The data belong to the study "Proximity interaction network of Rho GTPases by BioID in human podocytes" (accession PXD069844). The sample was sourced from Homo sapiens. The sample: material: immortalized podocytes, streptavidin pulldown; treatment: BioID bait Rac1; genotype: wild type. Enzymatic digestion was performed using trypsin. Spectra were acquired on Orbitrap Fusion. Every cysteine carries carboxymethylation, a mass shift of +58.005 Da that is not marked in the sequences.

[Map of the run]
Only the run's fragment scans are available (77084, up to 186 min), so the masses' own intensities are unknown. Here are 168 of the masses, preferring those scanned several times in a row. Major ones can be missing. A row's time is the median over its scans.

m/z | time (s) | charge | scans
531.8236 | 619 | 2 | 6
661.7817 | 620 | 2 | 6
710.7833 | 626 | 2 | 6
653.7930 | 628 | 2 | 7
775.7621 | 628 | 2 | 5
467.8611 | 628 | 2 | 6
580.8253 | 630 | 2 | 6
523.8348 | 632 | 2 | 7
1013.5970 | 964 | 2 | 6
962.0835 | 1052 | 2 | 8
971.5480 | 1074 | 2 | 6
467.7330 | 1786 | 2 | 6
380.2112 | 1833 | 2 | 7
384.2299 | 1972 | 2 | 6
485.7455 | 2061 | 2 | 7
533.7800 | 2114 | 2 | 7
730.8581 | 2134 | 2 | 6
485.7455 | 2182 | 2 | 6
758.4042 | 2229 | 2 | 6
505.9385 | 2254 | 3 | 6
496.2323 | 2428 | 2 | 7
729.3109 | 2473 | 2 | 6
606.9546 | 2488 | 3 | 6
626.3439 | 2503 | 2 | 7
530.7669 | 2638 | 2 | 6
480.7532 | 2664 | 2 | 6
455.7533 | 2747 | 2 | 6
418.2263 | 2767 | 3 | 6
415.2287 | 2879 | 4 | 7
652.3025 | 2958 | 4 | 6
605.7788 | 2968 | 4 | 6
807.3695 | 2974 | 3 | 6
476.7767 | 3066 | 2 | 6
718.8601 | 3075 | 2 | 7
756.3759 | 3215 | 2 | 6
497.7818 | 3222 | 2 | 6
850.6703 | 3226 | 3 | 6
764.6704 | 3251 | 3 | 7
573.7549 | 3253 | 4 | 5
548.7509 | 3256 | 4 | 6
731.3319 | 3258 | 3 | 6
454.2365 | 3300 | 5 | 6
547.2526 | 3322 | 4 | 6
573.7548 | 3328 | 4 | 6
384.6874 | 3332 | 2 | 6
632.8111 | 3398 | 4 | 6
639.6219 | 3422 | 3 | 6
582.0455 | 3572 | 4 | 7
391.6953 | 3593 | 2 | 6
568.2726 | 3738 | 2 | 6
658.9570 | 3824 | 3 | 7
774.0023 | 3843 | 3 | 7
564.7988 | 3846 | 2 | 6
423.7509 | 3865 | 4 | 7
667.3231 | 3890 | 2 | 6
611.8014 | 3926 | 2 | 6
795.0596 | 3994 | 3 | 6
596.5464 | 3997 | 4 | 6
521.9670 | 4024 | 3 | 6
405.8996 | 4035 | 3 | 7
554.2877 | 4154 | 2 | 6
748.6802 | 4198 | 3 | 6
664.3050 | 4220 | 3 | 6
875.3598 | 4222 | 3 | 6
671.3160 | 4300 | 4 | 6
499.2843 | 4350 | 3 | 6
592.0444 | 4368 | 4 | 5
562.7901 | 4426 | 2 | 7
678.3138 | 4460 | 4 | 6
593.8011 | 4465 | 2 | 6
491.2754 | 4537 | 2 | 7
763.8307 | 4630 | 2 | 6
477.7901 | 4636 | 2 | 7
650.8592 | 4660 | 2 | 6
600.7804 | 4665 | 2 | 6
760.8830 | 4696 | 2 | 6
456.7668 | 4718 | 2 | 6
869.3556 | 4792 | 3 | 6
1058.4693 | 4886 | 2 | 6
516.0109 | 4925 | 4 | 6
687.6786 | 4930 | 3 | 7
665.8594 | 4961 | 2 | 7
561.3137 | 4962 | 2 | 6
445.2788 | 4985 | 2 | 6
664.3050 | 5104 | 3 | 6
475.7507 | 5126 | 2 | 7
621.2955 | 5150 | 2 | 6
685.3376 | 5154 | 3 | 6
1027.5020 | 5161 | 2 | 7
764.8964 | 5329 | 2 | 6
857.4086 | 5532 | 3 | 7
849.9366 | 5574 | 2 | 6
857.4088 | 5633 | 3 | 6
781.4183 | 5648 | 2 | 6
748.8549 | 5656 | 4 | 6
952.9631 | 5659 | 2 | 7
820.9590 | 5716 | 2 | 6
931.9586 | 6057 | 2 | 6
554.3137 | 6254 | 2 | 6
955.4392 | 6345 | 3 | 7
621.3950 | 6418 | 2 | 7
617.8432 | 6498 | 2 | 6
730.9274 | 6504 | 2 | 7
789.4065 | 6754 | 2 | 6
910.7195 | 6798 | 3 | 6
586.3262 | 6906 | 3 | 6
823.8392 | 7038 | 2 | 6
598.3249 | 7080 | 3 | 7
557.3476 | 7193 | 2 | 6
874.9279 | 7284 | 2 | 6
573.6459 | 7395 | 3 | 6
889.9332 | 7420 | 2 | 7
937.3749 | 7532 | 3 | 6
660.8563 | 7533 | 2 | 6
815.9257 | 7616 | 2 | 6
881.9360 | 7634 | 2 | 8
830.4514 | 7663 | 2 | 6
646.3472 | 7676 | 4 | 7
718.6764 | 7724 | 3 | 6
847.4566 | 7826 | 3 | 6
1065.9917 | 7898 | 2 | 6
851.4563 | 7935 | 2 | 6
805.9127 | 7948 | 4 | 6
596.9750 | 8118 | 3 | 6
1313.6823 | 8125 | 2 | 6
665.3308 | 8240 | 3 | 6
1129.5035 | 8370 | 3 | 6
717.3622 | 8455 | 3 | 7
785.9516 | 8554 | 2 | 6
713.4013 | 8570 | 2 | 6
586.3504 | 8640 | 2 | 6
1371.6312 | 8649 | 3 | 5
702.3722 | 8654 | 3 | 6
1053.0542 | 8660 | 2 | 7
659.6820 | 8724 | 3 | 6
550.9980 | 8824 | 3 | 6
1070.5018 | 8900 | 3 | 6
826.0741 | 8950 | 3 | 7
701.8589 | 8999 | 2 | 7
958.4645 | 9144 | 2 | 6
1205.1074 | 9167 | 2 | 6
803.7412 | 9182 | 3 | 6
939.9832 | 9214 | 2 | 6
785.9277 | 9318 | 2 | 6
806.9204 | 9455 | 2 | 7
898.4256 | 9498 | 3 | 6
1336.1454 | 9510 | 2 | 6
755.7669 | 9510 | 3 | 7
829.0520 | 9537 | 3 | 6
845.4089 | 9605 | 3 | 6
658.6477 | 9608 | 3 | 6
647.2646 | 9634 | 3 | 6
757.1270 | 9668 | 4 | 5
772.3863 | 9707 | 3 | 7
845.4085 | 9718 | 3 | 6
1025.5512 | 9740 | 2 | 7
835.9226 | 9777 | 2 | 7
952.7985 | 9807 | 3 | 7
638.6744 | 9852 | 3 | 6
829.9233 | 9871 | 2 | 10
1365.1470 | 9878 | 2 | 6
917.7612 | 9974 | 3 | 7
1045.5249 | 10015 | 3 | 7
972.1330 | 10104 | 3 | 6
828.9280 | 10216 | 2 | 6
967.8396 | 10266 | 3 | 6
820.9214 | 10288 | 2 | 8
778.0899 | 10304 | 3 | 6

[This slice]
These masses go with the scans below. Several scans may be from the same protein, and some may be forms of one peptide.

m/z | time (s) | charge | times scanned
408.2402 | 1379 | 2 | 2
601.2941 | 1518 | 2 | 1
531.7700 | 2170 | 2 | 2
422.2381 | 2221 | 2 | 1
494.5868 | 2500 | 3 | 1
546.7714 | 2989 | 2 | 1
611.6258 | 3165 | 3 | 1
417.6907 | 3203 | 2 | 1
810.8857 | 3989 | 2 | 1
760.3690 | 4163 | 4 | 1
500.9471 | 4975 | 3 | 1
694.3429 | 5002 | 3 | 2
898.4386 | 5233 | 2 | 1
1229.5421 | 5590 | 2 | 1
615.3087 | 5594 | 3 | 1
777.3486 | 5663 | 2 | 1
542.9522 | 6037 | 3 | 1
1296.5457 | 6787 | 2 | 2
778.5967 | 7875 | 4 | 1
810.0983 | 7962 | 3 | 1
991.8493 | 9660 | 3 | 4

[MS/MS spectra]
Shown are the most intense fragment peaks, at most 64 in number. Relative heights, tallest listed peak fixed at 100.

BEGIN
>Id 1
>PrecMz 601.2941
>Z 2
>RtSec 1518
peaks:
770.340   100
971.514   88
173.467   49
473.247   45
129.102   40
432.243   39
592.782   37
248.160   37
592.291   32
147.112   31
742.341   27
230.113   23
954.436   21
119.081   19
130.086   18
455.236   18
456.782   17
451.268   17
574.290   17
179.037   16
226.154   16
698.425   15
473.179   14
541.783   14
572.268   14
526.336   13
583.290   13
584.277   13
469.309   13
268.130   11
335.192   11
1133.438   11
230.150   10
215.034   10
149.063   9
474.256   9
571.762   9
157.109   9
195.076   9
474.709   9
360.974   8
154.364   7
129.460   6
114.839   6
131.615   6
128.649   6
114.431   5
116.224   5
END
What each peak is:
y1 +K 147.112
y2 +T 248.160
y3 +S 335.192
y4 +P 432.243
b7 770.340
y1-18 129.102
y1-17 130.086
y2-18 230.150
a7 742.341
p-18^2 592.291
p-17^2 592.782
Interpretation: RPSEGNEPSTK - very high, 98%
Protein: Transmembrane protein 237 (TMEM237, Q96Q45)

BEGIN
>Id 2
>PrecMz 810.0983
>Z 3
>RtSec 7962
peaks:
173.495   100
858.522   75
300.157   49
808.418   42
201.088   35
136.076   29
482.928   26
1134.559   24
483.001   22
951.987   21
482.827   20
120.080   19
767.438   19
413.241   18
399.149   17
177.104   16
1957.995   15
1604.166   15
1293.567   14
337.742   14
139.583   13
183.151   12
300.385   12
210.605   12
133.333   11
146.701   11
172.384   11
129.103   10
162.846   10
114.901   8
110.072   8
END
What each peak is:
y7 858.522
y14^2 808.418
y17^2 +STV 951.987
b2 +AE 201.088
b3 +V 300.157
b4 +L 413.241
y1-18 129.103
immonium F 120.080
Interpretation: AEVLISTVGPEDCVVPFLTRPK - high, 90%
Protein: Methionine--tRNA ligase, cytoplasmic (MARS1, P56192)

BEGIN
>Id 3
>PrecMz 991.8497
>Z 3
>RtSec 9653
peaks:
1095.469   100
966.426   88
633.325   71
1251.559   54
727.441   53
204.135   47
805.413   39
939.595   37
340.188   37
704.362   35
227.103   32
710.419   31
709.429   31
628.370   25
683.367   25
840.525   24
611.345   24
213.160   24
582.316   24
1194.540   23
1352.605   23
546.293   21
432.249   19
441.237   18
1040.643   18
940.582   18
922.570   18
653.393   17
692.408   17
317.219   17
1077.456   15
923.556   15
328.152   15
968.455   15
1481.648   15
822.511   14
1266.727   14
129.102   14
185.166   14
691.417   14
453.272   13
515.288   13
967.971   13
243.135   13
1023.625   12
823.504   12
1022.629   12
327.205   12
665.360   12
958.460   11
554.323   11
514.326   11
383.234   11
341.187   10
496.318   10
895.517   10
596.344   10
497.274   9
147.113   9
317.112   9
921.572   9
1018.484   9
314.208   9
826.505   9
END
What each peak is:
y1 +K 147.113
y2 +G 204.135
y3 +L 317.219
y4 +D 432.249
y5 +N 546.293
y6 +S 633.325
y7 +A 704.362
y8 +T 805.413
y9 +C 966.426
y10 +E 1095.469
y11 +V 1194.540
y12 +G 1251.559
y13 +T 1352.605
y14 +E 1481.648
b2 +VL 213.160
b5 +STL 514.326
b6 +N 628.370
b7 +V 727.441
b8 +L 840.525
b9 +V 939.595
b10 +T 1040.643
b12 +PE 1266.727
y1-18 129.102
y10-18 1077.456
y18-18^2 958.460
b4-18 383.234
b5-18 496.318
b6-17 611.345
b7-18 709.429
b7-17 710.419
b8-18 822.511
b8-17 823.504
b9-18 921.572
b9-17 922.570
b10-18 1022.629
b10-17 1023.625
a2 185.166
int(PE) 227.103
int(EL) 243.135
int(LVT) 314.208
int(SND) 317.112
int(LNV) 327.205
int(TPE) 328.152
int(PEL) 340.188
int(TPEL) 441.237
int(PELL) 453.272
int(PELLE) 582.316
int(PELLET) 683.367
Interpretation: VLSTLNVLVTPELLETGVECTASNDLGK - very high, 99%
Protein: Cell surface glycoprotein MUC18 (MCAM, P43121)

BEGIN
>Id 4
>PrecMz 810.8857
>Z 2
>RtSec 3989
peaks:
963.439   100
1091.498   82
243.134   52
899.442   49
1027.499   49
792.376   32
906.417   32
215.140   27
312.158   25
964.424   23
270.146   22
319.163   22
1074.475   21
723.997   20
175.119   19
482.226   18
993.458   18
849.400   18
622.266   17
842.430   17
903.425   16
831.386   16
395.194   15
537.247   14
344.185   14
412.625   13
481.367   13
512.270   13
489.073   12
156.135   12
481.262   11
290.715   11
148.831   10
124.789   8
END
What each peak is:
y1 +R 175.119
y5 622.266
y7 +GL 792.376
y8 +G 849.400
y9 +G 906.417
y10 +G 963.439
y10^2 482.226
y11 +Q 1091.498
b2 +LE 243.134
b3 +T 344.185
y8-18 831.386
y10-64 899.442
y11-64 1027.499
y11-17 1074.475
y11-18^2 537.247
b5-18 512.270
a2 215.140
Interpretation: LETSVQGGGGLAM(ox)NDR - very high, 99%
Protein: Inner nuclear membrane protein Man1 (LEMD3, Q9Y2U8)

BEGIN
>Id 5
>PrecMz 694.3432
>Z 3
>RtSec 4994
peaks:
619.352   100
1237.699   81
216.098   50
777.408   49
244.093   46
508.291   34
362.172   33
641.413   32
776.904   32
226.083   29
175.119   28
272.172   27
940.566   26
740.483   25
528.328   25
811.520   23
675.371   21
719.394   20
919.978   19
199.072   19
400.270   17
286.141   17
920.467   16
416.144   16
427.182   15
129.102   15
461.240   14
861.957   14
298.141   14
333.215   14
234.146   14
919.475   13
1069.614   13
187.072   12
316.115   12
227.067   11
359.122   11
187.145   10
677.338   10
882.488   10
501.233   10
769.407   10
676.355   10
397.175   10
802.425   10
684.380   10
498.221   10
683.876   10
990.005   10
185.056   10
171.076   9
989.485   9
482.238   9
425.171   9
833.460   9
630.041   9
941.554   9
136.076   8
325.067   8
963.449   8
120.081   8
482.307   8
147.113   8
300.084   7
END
What each peak is:
y1 +R 175.119
y2 +P 272.172
y3 +K 400.270
y4 +Q 528.328
y5 +I 641.413
y6 +V 740.483
y7 +A 811.520
y8 +E 940.566
y9 +E 1069.614
y11 +PA 1237.699
y11^2 619.352
y12^2 +E 683.876
y13^2 +A 719.394
y14^2 +D 776.904
y16^2 +GI 861.957
y17^2 +N(deam) 919.475
b2 +NE 244.093
b3 +N(deam) 359.122
b4 +G 416.144
b2-18 226.083
b2-17 227.067
a2 216.098
int(DA) 187.072
int(N(deam)GI) 286.141
int(AEP) 298.141
int(DAE) 316.115
int(EPAE) 427.182
int(PAEEA) 498.221
y12^2+i 684.380
y14^2+i 777.408
y17^2+i 919.978
Interpretation: NEN(deam)GIDAEPAEEAVIQKPR - very high, 99%
Protein: Transmembrane protein 237 (TMEM237, Q96Q45)

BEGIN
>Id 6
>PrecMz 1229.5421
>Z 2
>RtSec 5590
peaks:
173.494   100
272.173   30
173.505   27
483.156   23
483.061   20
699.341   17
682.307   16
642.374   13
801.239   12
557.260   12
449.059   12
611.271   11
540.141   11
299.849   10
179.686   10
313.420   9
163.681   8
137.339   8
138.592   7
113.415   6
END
What each peak is:
y2 +PR 272.173
b5 557.260
b7 +AA 699.341
b6-17 611.271
b7-17 682.307
Interpretation: NLEEAAAAEQGGGCDQVDSSPVPR - low, 60%
Protein: Inner nuclear membrane protein Man1 (LEMD3, Q9Y2U8), if the peptide is right

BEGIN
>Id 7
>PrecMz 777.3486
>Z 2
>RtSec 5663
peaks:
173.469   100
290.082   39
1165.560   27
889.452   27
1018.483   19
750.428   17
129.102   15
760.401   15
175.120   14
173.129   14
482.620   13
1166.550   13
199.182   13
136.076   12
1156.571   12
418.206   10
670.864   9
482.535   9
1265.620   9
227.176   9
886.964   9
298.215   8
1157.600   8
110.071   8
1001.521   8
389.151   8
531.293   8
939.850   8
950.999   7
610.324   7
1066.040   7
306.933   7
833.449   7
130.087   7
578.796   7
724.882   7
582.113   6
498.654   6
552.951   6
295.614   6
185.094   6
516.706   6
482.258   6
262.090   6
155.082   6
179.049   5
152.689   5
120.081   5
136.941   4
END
What each peak is:
y1 +R 175.120
y4 +GGE 418.206
y5 +I 531.293
y7 +TQ 760.401
y8 +E 889.452
y9 +E 1018.483
y10 +F 1165.560
b2 +CQ 290.082
b3 +V 389.151
a2 262.090
immonium F 120.081
Interpretation: CQVFEETQIGGER - very high, 99%
Protein: T-complex protein 1 subunit eta (CCT7, Q99832)

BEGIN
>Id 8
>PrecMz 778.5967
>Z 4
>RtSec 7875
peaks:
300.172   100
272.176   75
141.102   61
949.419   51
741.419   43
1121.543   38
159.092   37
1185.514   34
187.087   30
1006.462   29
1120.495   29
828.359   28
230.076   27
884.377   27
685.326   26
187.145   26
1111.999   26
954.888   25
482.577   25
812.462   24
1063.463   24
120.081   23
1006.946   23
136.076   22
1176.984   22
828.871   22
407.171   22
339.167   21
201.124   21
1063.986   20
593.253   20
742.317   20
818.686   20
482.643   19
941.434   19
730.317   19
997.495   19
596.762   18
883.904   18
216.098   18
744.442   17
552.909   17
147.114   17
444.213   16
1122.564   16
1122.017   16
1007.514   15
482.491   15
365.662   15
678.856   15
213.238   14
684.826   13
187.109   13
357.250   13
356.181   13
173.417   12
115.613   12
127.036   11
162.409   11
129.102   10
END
What each peak is:
y3 +ACR 407.171
y4 +W 593.253
y5 +H 730.317
y5^2 365.662
y11^2 684.826
y12^2 +D 742.317
y14^2 +GD 828.359
y16^2 +NQ 949.419
y18^2 +DL 1063.463
y19^2 +N 1120.495
b2 +LW 300.172
a2 272.176
int(LDNT) 444.213
immonium F 120.081
immonium W 159.092
Interpretation: LWLDNTENDLNQGDDHGFSPLHWACR - high, 90%
Protein: Scaffold protein ILK (ILK, Q13418)

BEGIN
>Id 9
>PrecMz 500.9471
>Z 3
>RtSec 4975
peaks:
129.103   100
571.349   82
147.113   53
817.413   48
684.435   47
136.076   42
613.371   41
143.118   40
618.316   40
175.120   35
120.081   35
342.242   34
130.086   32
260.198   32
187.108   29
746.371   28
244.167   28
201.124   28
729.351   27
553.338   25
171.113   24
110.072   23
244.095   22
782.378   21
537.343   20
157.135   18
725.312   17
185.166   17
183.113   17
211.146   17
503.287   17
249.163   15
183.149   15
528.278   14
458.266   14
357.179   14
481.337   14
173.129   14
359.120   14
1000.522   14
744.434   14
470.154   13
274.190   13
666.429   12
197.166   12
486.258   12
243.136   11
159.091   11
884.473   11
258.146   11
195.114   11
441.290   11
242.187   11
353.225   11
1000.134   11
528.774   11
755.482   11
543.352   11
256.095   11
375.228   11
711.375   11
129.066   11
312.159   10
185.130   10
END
What each peak is:
y1 +K 147.113
y2 +L 260.198
y3 +D 375.228
y4 +Q 503.287
y5 +D 618.316
y6 +Q 746.371
y7 +A 817.413
b2 +KL 242.187
b4 +ES 458.266
b5 +I 571.349
b6 +L 684.435
b7 +A 755.482
y1-18 129.103
y1-17 130.086
y4-17 486.258
y6-17 729.351
b3-18 353.225
b5-18 553.338
b6-18 666.429
a5 543.352
int(QDL) 357.179
int(DQD) 359.120
Interpretation: KLESILAQDQDLK - very high, 99%
Protein: Probable ATP-dependent RNA helicase DDX10 (DDX10, Q13206)

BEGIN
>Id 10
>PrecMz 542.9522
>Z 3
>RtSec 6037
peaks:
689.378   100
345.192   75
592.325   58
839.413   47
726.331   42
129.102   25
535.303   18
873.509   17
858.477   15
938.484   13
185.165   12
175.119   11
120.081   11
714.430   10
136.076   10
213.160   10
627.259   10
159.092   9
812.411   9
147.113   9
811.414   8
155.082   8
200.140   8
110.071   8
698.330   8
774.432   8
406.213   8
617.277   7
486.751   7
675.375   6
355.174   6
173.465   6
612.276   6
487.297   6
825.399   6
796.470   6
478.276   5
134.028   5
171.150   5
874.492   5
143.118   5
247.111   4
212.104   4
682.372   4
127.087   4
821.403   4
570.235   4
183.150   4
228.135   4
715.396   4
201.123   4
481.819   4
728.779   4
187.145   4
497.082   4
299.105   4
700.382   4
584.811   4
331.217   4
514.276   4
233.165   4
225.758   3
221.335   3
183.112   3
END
What each peak is:
y1 +R 175.119
y4 +FGV 478.276
y5 +G 535.303
y6 +G 592.325
y7 +P 689.378
y7^2 345.192
b5 570.235
b6 +G 627.259
b7 +V 726.331
b8 +L 839.413
b9 +V 938.484
b8-18 821.403
a2 247.111
a7 698.330
a8 811.414
int(PG-28) 127.087
int(PG) 155.082
int(VL-28) 185.165
int(PGG) 212.104
int(VL) 213.160
immonium H 110.071
immonium F 120.081
a8+i 812.411
Interpretation: LCSAHGVLVPGGFGVR - very high, 98%
Protein: CTP synthase 1 (CTPS1, P17812)

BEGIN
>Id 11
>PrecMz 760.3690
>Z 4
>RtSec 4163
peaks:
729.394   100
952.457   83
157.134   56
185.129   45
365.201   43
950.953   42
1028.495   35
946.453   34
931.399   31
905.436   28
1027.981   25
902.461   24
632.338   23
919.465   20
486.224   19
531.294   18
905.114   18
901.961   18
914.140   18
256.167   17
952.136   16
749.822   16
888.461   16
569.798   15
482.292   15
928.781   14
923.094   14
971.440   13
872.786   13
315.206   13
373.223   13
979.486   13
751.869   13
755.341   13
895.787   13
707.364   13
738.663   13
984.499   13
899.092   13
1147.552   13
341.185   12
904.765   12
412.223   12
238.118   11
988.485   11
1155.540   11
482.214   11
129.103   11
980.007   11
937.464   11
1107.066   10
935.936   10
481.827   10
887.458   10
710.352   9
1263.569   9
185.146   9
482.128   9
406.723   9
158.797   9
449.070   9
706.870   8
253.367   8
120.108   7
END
What each peak is:
y3 +PTR 373.223
y5 +GT 531.294
y6 +T 632.338
y7 +P 729.394
y7^2 365.201
y9 +GT 887.458
y10 +P 984.499
y12^2 +PG 569.798
y20^2 1028.495
y27^3 904.765
y29^3 +AA 952.136
b2 +AL 185.129
b3 +A 256.167
b19^2 950.953
b21^2 +PG 1027.981
b24^2 +PGT 1155.540
y8-18^2 406.723
y20-98^2 979.486
b19-98^2 901.961
a2 157.134
b19-98^2+i 902.461
Interpretation: ALAAGADSPKTEEARPS(ph)PAPGPGTPTGTPTR - low, 55%; ALAAGADS(ph)PKTEEARPSPAPGPGTPTGTPTR - very low, 25%
The doubt is over which residue is modified.
Protein: TBC1 domain family member 10B (TBC1D10B, Q4KMP7), if the peptide is right

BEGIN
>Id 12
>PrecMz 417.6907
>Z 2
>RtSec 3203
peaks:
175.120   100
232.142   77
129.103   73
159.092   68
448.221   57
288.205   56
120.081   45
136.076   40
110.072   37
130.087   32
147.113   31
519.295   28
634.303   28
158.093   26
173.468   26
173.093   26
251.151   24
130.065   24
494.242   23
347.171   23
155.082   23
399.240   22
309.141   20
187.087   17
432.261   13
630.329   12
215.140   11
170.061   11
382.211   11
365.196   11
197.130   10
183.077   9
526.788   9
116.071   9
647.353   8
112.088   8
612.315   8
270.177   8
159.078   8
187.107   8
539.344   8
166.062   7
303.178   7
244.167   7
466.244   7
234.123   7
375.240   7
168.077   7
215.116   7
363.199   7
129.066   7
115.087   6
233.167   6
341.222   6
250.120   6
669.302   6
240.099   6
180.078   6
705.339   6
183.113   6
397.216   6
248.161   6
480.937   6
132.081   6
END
What each peak is:
y1 +R 175.120
y2 +G 232.142
y3 +D 347.171
y4 +T 448.221
y5 +W 634.303
y6 +A 705.339
y1-17 158.093
y2-17 215.116
y5-17^2 309.141
b2-18 183.077
a2 173.093
immonium R-17 112.088
immonium W 159.092
Interpretation: EAWTDGR - very high, 99%
Protein: GRB2-associated-binding protein 1 (GAB1, Q13480)
Likely also present: LHNELQSGSLR, 3+, precursor 418.56. Ions: b2 251.151, y2 288.205, b3 365.196, y3 375.240, y4 432.261, b4 494.242, y5 519.295, y6 647.353

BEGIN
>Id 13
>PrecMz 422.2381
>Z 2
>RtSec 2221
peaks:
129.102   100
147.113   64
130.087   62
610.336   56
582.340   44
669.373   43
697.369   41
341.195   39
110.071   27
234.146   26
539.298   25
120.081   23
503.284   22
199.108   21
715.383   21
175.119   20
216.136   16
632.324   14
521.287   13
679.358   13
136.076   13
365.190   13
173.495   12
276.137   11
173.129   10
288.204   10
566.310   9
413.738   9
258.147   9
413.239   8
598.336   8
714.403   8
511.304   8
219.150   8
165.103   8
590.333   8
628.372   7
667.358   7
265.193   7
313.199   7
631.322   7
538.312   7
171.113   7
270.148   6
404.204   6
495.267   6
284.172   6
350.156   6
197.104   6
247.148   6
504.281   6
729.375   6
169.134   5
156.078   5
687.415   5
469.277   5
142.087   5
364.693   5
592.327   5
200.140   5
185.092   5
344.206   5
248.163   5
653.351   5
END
What each peak is:
y1 +K 147.113
y2 +S 234.146
y5 +PTA 503.284
b2 +(fo)-VG 185.092
b3 +R 341.195
b5 +PT 539.298
b5^2 270.148
b6 +A 610.336
b7 +S 697.369
y1-18 129.102
y1-17 130.087
y2-18 216.136
b5-18 521.287
b6-18 592.327
b7-18 679.358
a3 313.199
a5 511.304
a6 582.340
a7 669.373
p-18^2 413.239
int(PT-28) 171.113
int(PT) 199.108
p-18^2+i 413.738
Interpretation: (fo)-VGRPTASK - high, 85%
Protein: Nuclear ubiquitous casein and cyclin-dependent kinase substrate 1 (NUCKS1, Q9H1E3)

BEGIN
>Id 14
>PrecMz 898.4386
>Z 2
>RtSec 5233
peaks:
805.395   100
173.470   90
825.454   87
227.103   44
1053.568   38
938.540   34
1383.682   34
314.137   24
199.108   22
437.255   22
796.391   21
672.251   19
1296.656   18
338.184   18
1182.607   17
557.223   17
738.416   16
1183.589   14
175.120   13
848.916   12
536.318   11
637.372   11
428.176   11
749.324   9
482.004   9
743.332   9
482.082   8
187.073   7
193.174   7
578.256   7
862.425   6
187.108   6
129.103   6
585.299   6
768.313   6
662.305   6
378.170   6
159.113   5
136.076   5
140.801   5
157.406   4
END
What each peak is:
y1 +R 175.120
y2 +Y 338.184
y3 +V 437.255
y4 +V 536.318
y5 +T 637.372
y6 +T 738.416
y7 +S 825.454
y8 +I 938.540
y9 +D 1053.568
y10 +E 1182.607
y11 +N 1296.656
y12 +S 1383.682
y14^2 +PE 805.395
y15^2 +S 848.916
b2 +VS 187.108
b7 743.332
y14-18^2 796.391
a2 159.113
int(PE-28) 199.108
int(PE) 227.103
int(SPE) 314.137
int(PESNE) 557.223
int(PESNED) 672.251
immonium Y 136.076
Interpretation: VSPESNEDISTTVVYR - very high, 99%
Protein: Isoform 3 of Glutaminase kidney isoform, mitochondrial (GLS, O94925-3)

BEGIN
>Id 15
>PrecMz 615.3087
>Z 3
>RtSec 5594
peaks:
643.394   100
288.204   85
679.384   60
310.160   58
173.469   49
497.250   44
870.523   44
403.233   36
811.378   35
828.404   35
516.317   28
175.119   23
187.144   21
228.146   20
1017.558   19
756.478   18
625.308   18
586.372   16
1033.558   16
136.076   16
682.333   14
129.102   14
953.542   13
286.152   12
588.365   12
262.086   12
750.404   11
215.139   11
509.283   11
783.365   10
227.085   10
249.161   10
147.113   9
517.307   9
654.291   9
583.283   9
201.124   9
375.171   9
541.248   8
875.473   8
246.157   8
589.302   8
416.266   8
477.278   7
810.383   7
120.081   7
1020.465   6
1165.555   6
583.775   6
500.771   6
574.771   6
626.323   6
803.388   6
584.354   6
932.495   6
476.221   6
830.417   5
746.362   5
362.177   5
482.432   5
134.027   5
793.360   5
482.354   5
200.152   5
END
What each peak is:
y1 +R 175.119
y2 +L 288.204
y3 +D 403.233
y4 +I 516.317
y5 +Y 679.384
y6 +K(bio) 1033.558
b2 +RA 228.146
b5 +PGD 497.250
b6 +Q 625.308
b7 +G 682.333
b8 +E 811.378
b9 +K(bio) 1165.555
b9^2 583.283
b8-18 793.360
b9-17^2 574.771
a2 200.152
int(GEK(bio)) 541.248
int(K(bio)YID) 746.362
immonium Y 136.076
Interpretation: RAPGDQGEK(bio)YIDLR - high, 90%
Protein: Cell surface glycoprotein MUC18 (MCAM, P43121)

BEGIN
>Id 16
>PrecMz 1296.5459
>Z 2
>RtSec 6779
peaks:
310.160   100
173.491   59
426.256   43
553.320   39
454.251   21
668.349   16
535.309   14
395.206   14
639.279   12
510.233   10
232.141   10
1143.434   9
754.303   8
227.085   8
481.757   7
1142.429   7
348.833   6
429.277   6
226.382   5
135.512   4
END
What each peak is:
y2 +GR 232.141
y3 +Y 395.206
y4 +D 510.233
y5 +E 639.279
y6 +D 754.303
y10 1142.429
b2 +K(bio)V 454.251
b3 +V 553.320
b4 +D 668.349
b3-18 535.309
a2 426.256
y10+i 1143.434
Interpretation: K(bio)VVDYSQFQESDDADEDYGR - low, 40%
Protein: Nuclear ubiquitous casein and cyclin-dependent kinase substrate 1 (NUCKS1, Q9H1E3), if the peptide is right

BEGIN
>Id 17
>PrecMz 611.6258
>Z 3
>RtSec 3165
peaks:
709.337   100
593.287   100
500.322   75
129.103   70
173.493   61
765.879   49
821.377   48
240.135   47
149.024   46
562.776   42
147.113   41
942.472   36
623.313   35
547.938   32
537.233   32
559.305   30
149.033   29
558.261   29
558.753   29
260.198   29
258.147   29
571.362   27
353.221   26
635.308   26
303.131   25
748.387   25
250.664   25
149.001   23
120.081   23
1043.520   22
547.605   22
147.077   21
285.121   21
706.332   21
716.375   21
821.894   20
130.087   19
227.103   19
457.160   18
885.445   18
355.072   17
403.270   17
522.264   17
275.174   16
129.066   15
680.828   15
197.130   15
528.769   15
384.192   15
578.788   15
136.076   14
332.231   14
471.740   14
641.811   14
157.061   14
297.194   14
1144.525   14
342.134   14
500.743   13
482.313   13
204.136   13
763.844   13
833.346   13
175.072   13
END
What each peak is:
y1 +K 147.113
y2 +Q 275.174
y6 635.308
y7 +L 748.387
y8 +H 885.445
y9 +G 942.472
y9^2 471.740
y10 +T 1043.520
y10^2 522.264
y12^2 +TT 623.313
y13^2 +D 680.828
y14^2 +G 709.337
y15^2 +L 765.879
b2 +SS 175.072
b3 +Q 303.131
y1-18 129.103
y1-17 130.087
y2-17 258.147
b2-18 157.061
b3-18 285.121
b15-18^2 706.332
a2 147.077
Interpretation: SSQLGDTTTGHLSSGEQK - very high, 99%
Protein: FYVE, RhoGEF and PH domain-containing protein 6 (FGD6, Q6ZV73)

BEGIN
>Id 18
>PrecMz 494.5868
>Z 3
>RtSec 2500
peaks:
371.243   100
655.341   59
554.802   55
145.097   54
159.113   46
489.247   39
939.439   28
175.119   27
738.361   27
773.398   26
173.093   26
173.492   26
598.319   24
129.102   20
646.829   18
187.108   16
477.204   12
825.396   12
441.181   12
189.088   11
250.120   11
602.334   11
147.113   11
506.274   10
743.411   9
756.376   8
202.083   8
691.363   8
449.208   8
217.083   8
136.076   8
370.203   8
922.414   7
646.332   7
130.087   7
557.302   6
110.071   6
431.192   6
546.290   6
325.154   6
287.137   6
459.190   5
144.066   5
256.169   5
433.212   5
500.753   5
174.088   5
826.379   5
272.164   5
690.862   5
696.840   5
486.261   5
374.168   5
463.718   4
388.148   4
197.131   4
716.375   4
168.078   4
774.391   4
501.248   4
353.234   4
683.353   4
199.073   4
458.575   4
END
What each peak is:
y1 +R 175.119
y3 +PV 371.243
y4 +D 486.261
y10^2 506.274
y11^2 +P 554.802
y12^2 +S 598.319
y13^2 +N 655.341
y14^2 +A 690.862
b2 +TA 173.093
b3 +N 287.137
b4 +S 374.168
y3-18 353.234
y11-17^2 546.290
y13-18^2 646.332
y13-17^2 646.829
a2 145.097
int(NS-28) 174.088
int(PV) 197.131
int(NS) 202.083
Interpretation: TANSPGSGARPDPVR - very high, 99%
Protein: Probable ATP-dependent RNA helicase DDX10 (DDX10, Q13206)

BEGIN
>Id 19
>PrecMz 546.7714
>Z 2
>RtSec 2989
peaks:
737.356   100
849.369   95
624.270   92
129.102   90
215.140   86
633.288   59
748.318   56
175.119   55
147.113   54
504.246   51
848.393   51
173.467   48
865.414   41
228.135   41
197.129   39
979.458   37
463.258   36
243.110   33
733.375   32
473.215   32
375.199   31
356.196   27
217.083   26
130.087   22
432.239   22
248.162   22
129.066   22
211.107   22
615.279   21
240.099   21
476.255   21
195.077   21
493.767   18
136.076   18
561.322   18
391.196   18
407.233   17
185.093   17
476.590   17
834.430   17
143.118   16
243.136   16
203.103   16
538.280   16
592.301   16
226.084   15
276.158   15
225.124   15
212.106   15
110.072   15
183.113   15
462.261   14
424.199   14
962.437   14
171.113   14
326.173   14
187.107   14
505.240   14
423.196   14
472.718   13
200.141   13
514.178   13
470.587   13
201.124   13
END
What each peak is:
y1 +K 147.113
y2 +T 248.162
y4 +SQ 463.258
y5 +C 624.270
y6 +L 737.356
y7 +Q 865.414
y8 +N 979.458
b2 +IN 228.135
b3 +Q 356.196
y1-18 129.102
y1-17 130.087
y7-17 848.393
y8-17 962.437
b2-17 211.107
a2 200.141
Interpretation: INQLCSQTK - very high, 99%
Protein: Gamma-interferon-inducible protein 16 (IFI16, Q16666)
Likely also present: ELTDEEAER, 2+, precursor 546.25. Ions: y1 175.119, b2 243.136, y3 375.199, y4 504.246, y5 633.288, y6 748.318, y7 849.369

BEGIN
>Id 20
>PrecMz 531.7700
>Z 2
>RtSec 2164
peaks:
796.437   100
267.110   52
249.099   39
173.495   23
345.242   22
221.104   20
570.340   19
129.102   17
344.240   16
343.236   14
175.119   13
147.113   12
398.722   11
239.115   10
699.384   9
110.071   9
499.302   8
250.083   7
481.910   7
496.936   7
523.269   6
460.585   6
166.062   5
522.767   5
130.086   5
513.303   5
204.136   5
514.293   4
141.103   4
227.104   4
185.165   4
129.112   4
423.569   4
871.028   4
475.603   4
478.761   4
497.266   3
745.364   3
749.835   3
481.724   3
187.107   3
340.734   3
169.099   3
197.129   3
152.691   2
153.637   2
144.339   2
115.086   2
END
What each peak is:
y1 +R 175.119
y4 +PVQ 499.302
y5 +A 570.340
y6 +E 699.384
y7 +P 796.437
y7^2 398.722
b2 +EH 267.110
b2-18 249.099
a2 239.115
p-18^2 522.767
int(AP-28) 141.103
int(AP) 169.099
int(PV) 197.129
int(PE) 227.104
immonium H 110.071
p-18^2+i 523.269
Interpretation: EHPEAPVQR - very high, 99%
Protein: Transmembrane protein 237 (TMEM237, Q96Q45)

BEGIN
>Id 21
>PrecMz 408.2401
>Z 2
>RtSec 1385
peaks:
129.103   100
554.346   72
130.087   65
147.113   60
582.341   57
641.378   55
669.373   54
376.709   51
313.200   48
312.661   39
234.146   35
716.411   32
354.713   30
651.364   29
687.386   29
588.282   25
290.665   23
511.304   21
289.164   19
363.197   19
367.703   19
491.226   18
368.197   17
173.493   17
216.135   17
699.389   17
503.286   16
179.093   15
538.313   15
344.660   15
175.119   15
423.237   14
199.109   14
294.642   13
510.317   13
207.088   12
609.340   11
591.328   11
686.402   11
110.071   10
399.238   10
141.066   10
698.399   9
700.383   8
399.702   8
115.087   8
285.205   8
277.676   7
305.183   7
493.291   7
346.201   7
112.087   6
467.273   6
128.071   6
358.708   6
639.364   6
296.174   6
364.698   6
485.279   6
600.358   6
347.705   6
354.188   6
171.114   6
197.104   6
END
Compared with scan 13, the neutral mass is about 28.00 Da lighter. The peaks in common include scan 13's y1, y2 and y5. Shifted by that mass: scan 13's b3 to 313.200, b5 to 511.304, b6 to 582.341, b7 to 669.373.
What each peak is:
y1 +K 147.113
y2 +S 234.146
y3 +A 305.183
y5 +PT 503.286
y7 +GR 716.411
y7^2 358.708
b3 +VGR 313.200
b5 +PT 511.304
b6 +A 582.341
b7 +S 669.373
y1-17 130.087
y2-18 216.135
y5-18 485.279
y6-18 641.378
y7-18 698.399
y7-17 699.389
b3-17 296.174
b5-18 493.291
b7-18 651.364
a2 129.103
a3 285.205
a6 554.346
p-18^2 399.238
int(PT-28) 171.114
int(PT) 199.109
immonium R-17 112.087
Interpretation: VGRPTASK - high, 95%
Protein: Nuclear ubiquitous casein and cyclin-dependent kinase substrate 1 (NUCKS1, Q9H1E3)

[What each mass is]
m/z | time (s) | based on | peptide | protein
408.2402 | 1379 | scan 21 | VGRPTASK | NUCKS1
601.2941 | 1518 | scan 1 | RPSEGNEPSTK | TMEM237
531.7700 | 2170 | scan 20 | EHPEAPVQR | TMEM237
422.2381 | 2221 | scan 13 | (fo)-VGRPTASK | NUCKS1
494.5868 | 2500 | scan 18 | TANSPGSGARPDPVR | DDX10
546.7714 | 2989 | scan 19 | INQLCSQTK | IFI16
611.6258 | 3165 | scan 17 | SSQLGDTTTGHLSSGEQK | FGD6
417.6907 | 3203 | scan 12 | EAWTDGR | GAB1
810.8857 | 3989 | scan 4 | LETSVQGGGGLAM(ox)NDR | LEMD3
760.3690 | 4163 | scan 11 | ALAAGADSPKTEEARPS(ph)PAPGPGTPTGTPTR (uncertain) | TBC1D10B, if the peptide is right
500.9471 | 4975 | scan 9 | KLESILAQDQDLK | DDX10
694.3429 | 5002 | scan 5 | NEN(deam)GIDAEPAEEAVIQKPR | TMEM237
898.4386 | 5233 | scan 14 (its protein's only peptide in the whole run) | VSPESNEDISTTVVYR | GLS (rests on one peptide)
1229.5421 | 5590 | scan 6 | NLEEAAAAEQGGGCDQVDSSPVPR (uncertain) | LEMD3, if the peptide is right
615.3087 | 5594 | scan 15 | RAPGDQGEK(bio)YIDLR | MCAM
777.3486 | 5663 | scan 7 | CQVFEETQIGGER | CCT7
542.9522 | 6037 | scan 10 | LCSAHGVLVPGGFGVR | CTPS1
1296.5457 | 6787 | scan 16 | K(bio)VVDYSQFQESDDADEDYGR (only a guess) | NUCKS1, if the peptide is right
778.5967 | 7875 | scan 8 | LWLDNTENDLNQGDDHGFSPLHWACR | ILK
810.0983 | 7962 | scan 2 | AEVLISTVGPEDCVVPFLTRPK | MARS1
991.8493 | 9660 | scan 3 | VLSTLNVLVTPELLETGVECTASNDLGK | MCAM

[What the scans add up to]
- Scans 1, 5 and 20: 3 peptides of Transmembrane protein 237 (TMEM237, Q96Q45). These scans cover residues 60-70, 74-82 and 110-128 of its 408 residues.
- Scans 3 and 15: 2 peptides of Cell surface glycoprotein MUC18 (MCAM, P43121). These scans cover residues 480-507 and 632-645 of its 646 residues.
- Scans 9 and 18: 2 peptides of Probable ATP-dependent RNA helicase DDX10 (DDX10, Q13206). These scans cover residues 4-18 and 453-465 of its 875 residues.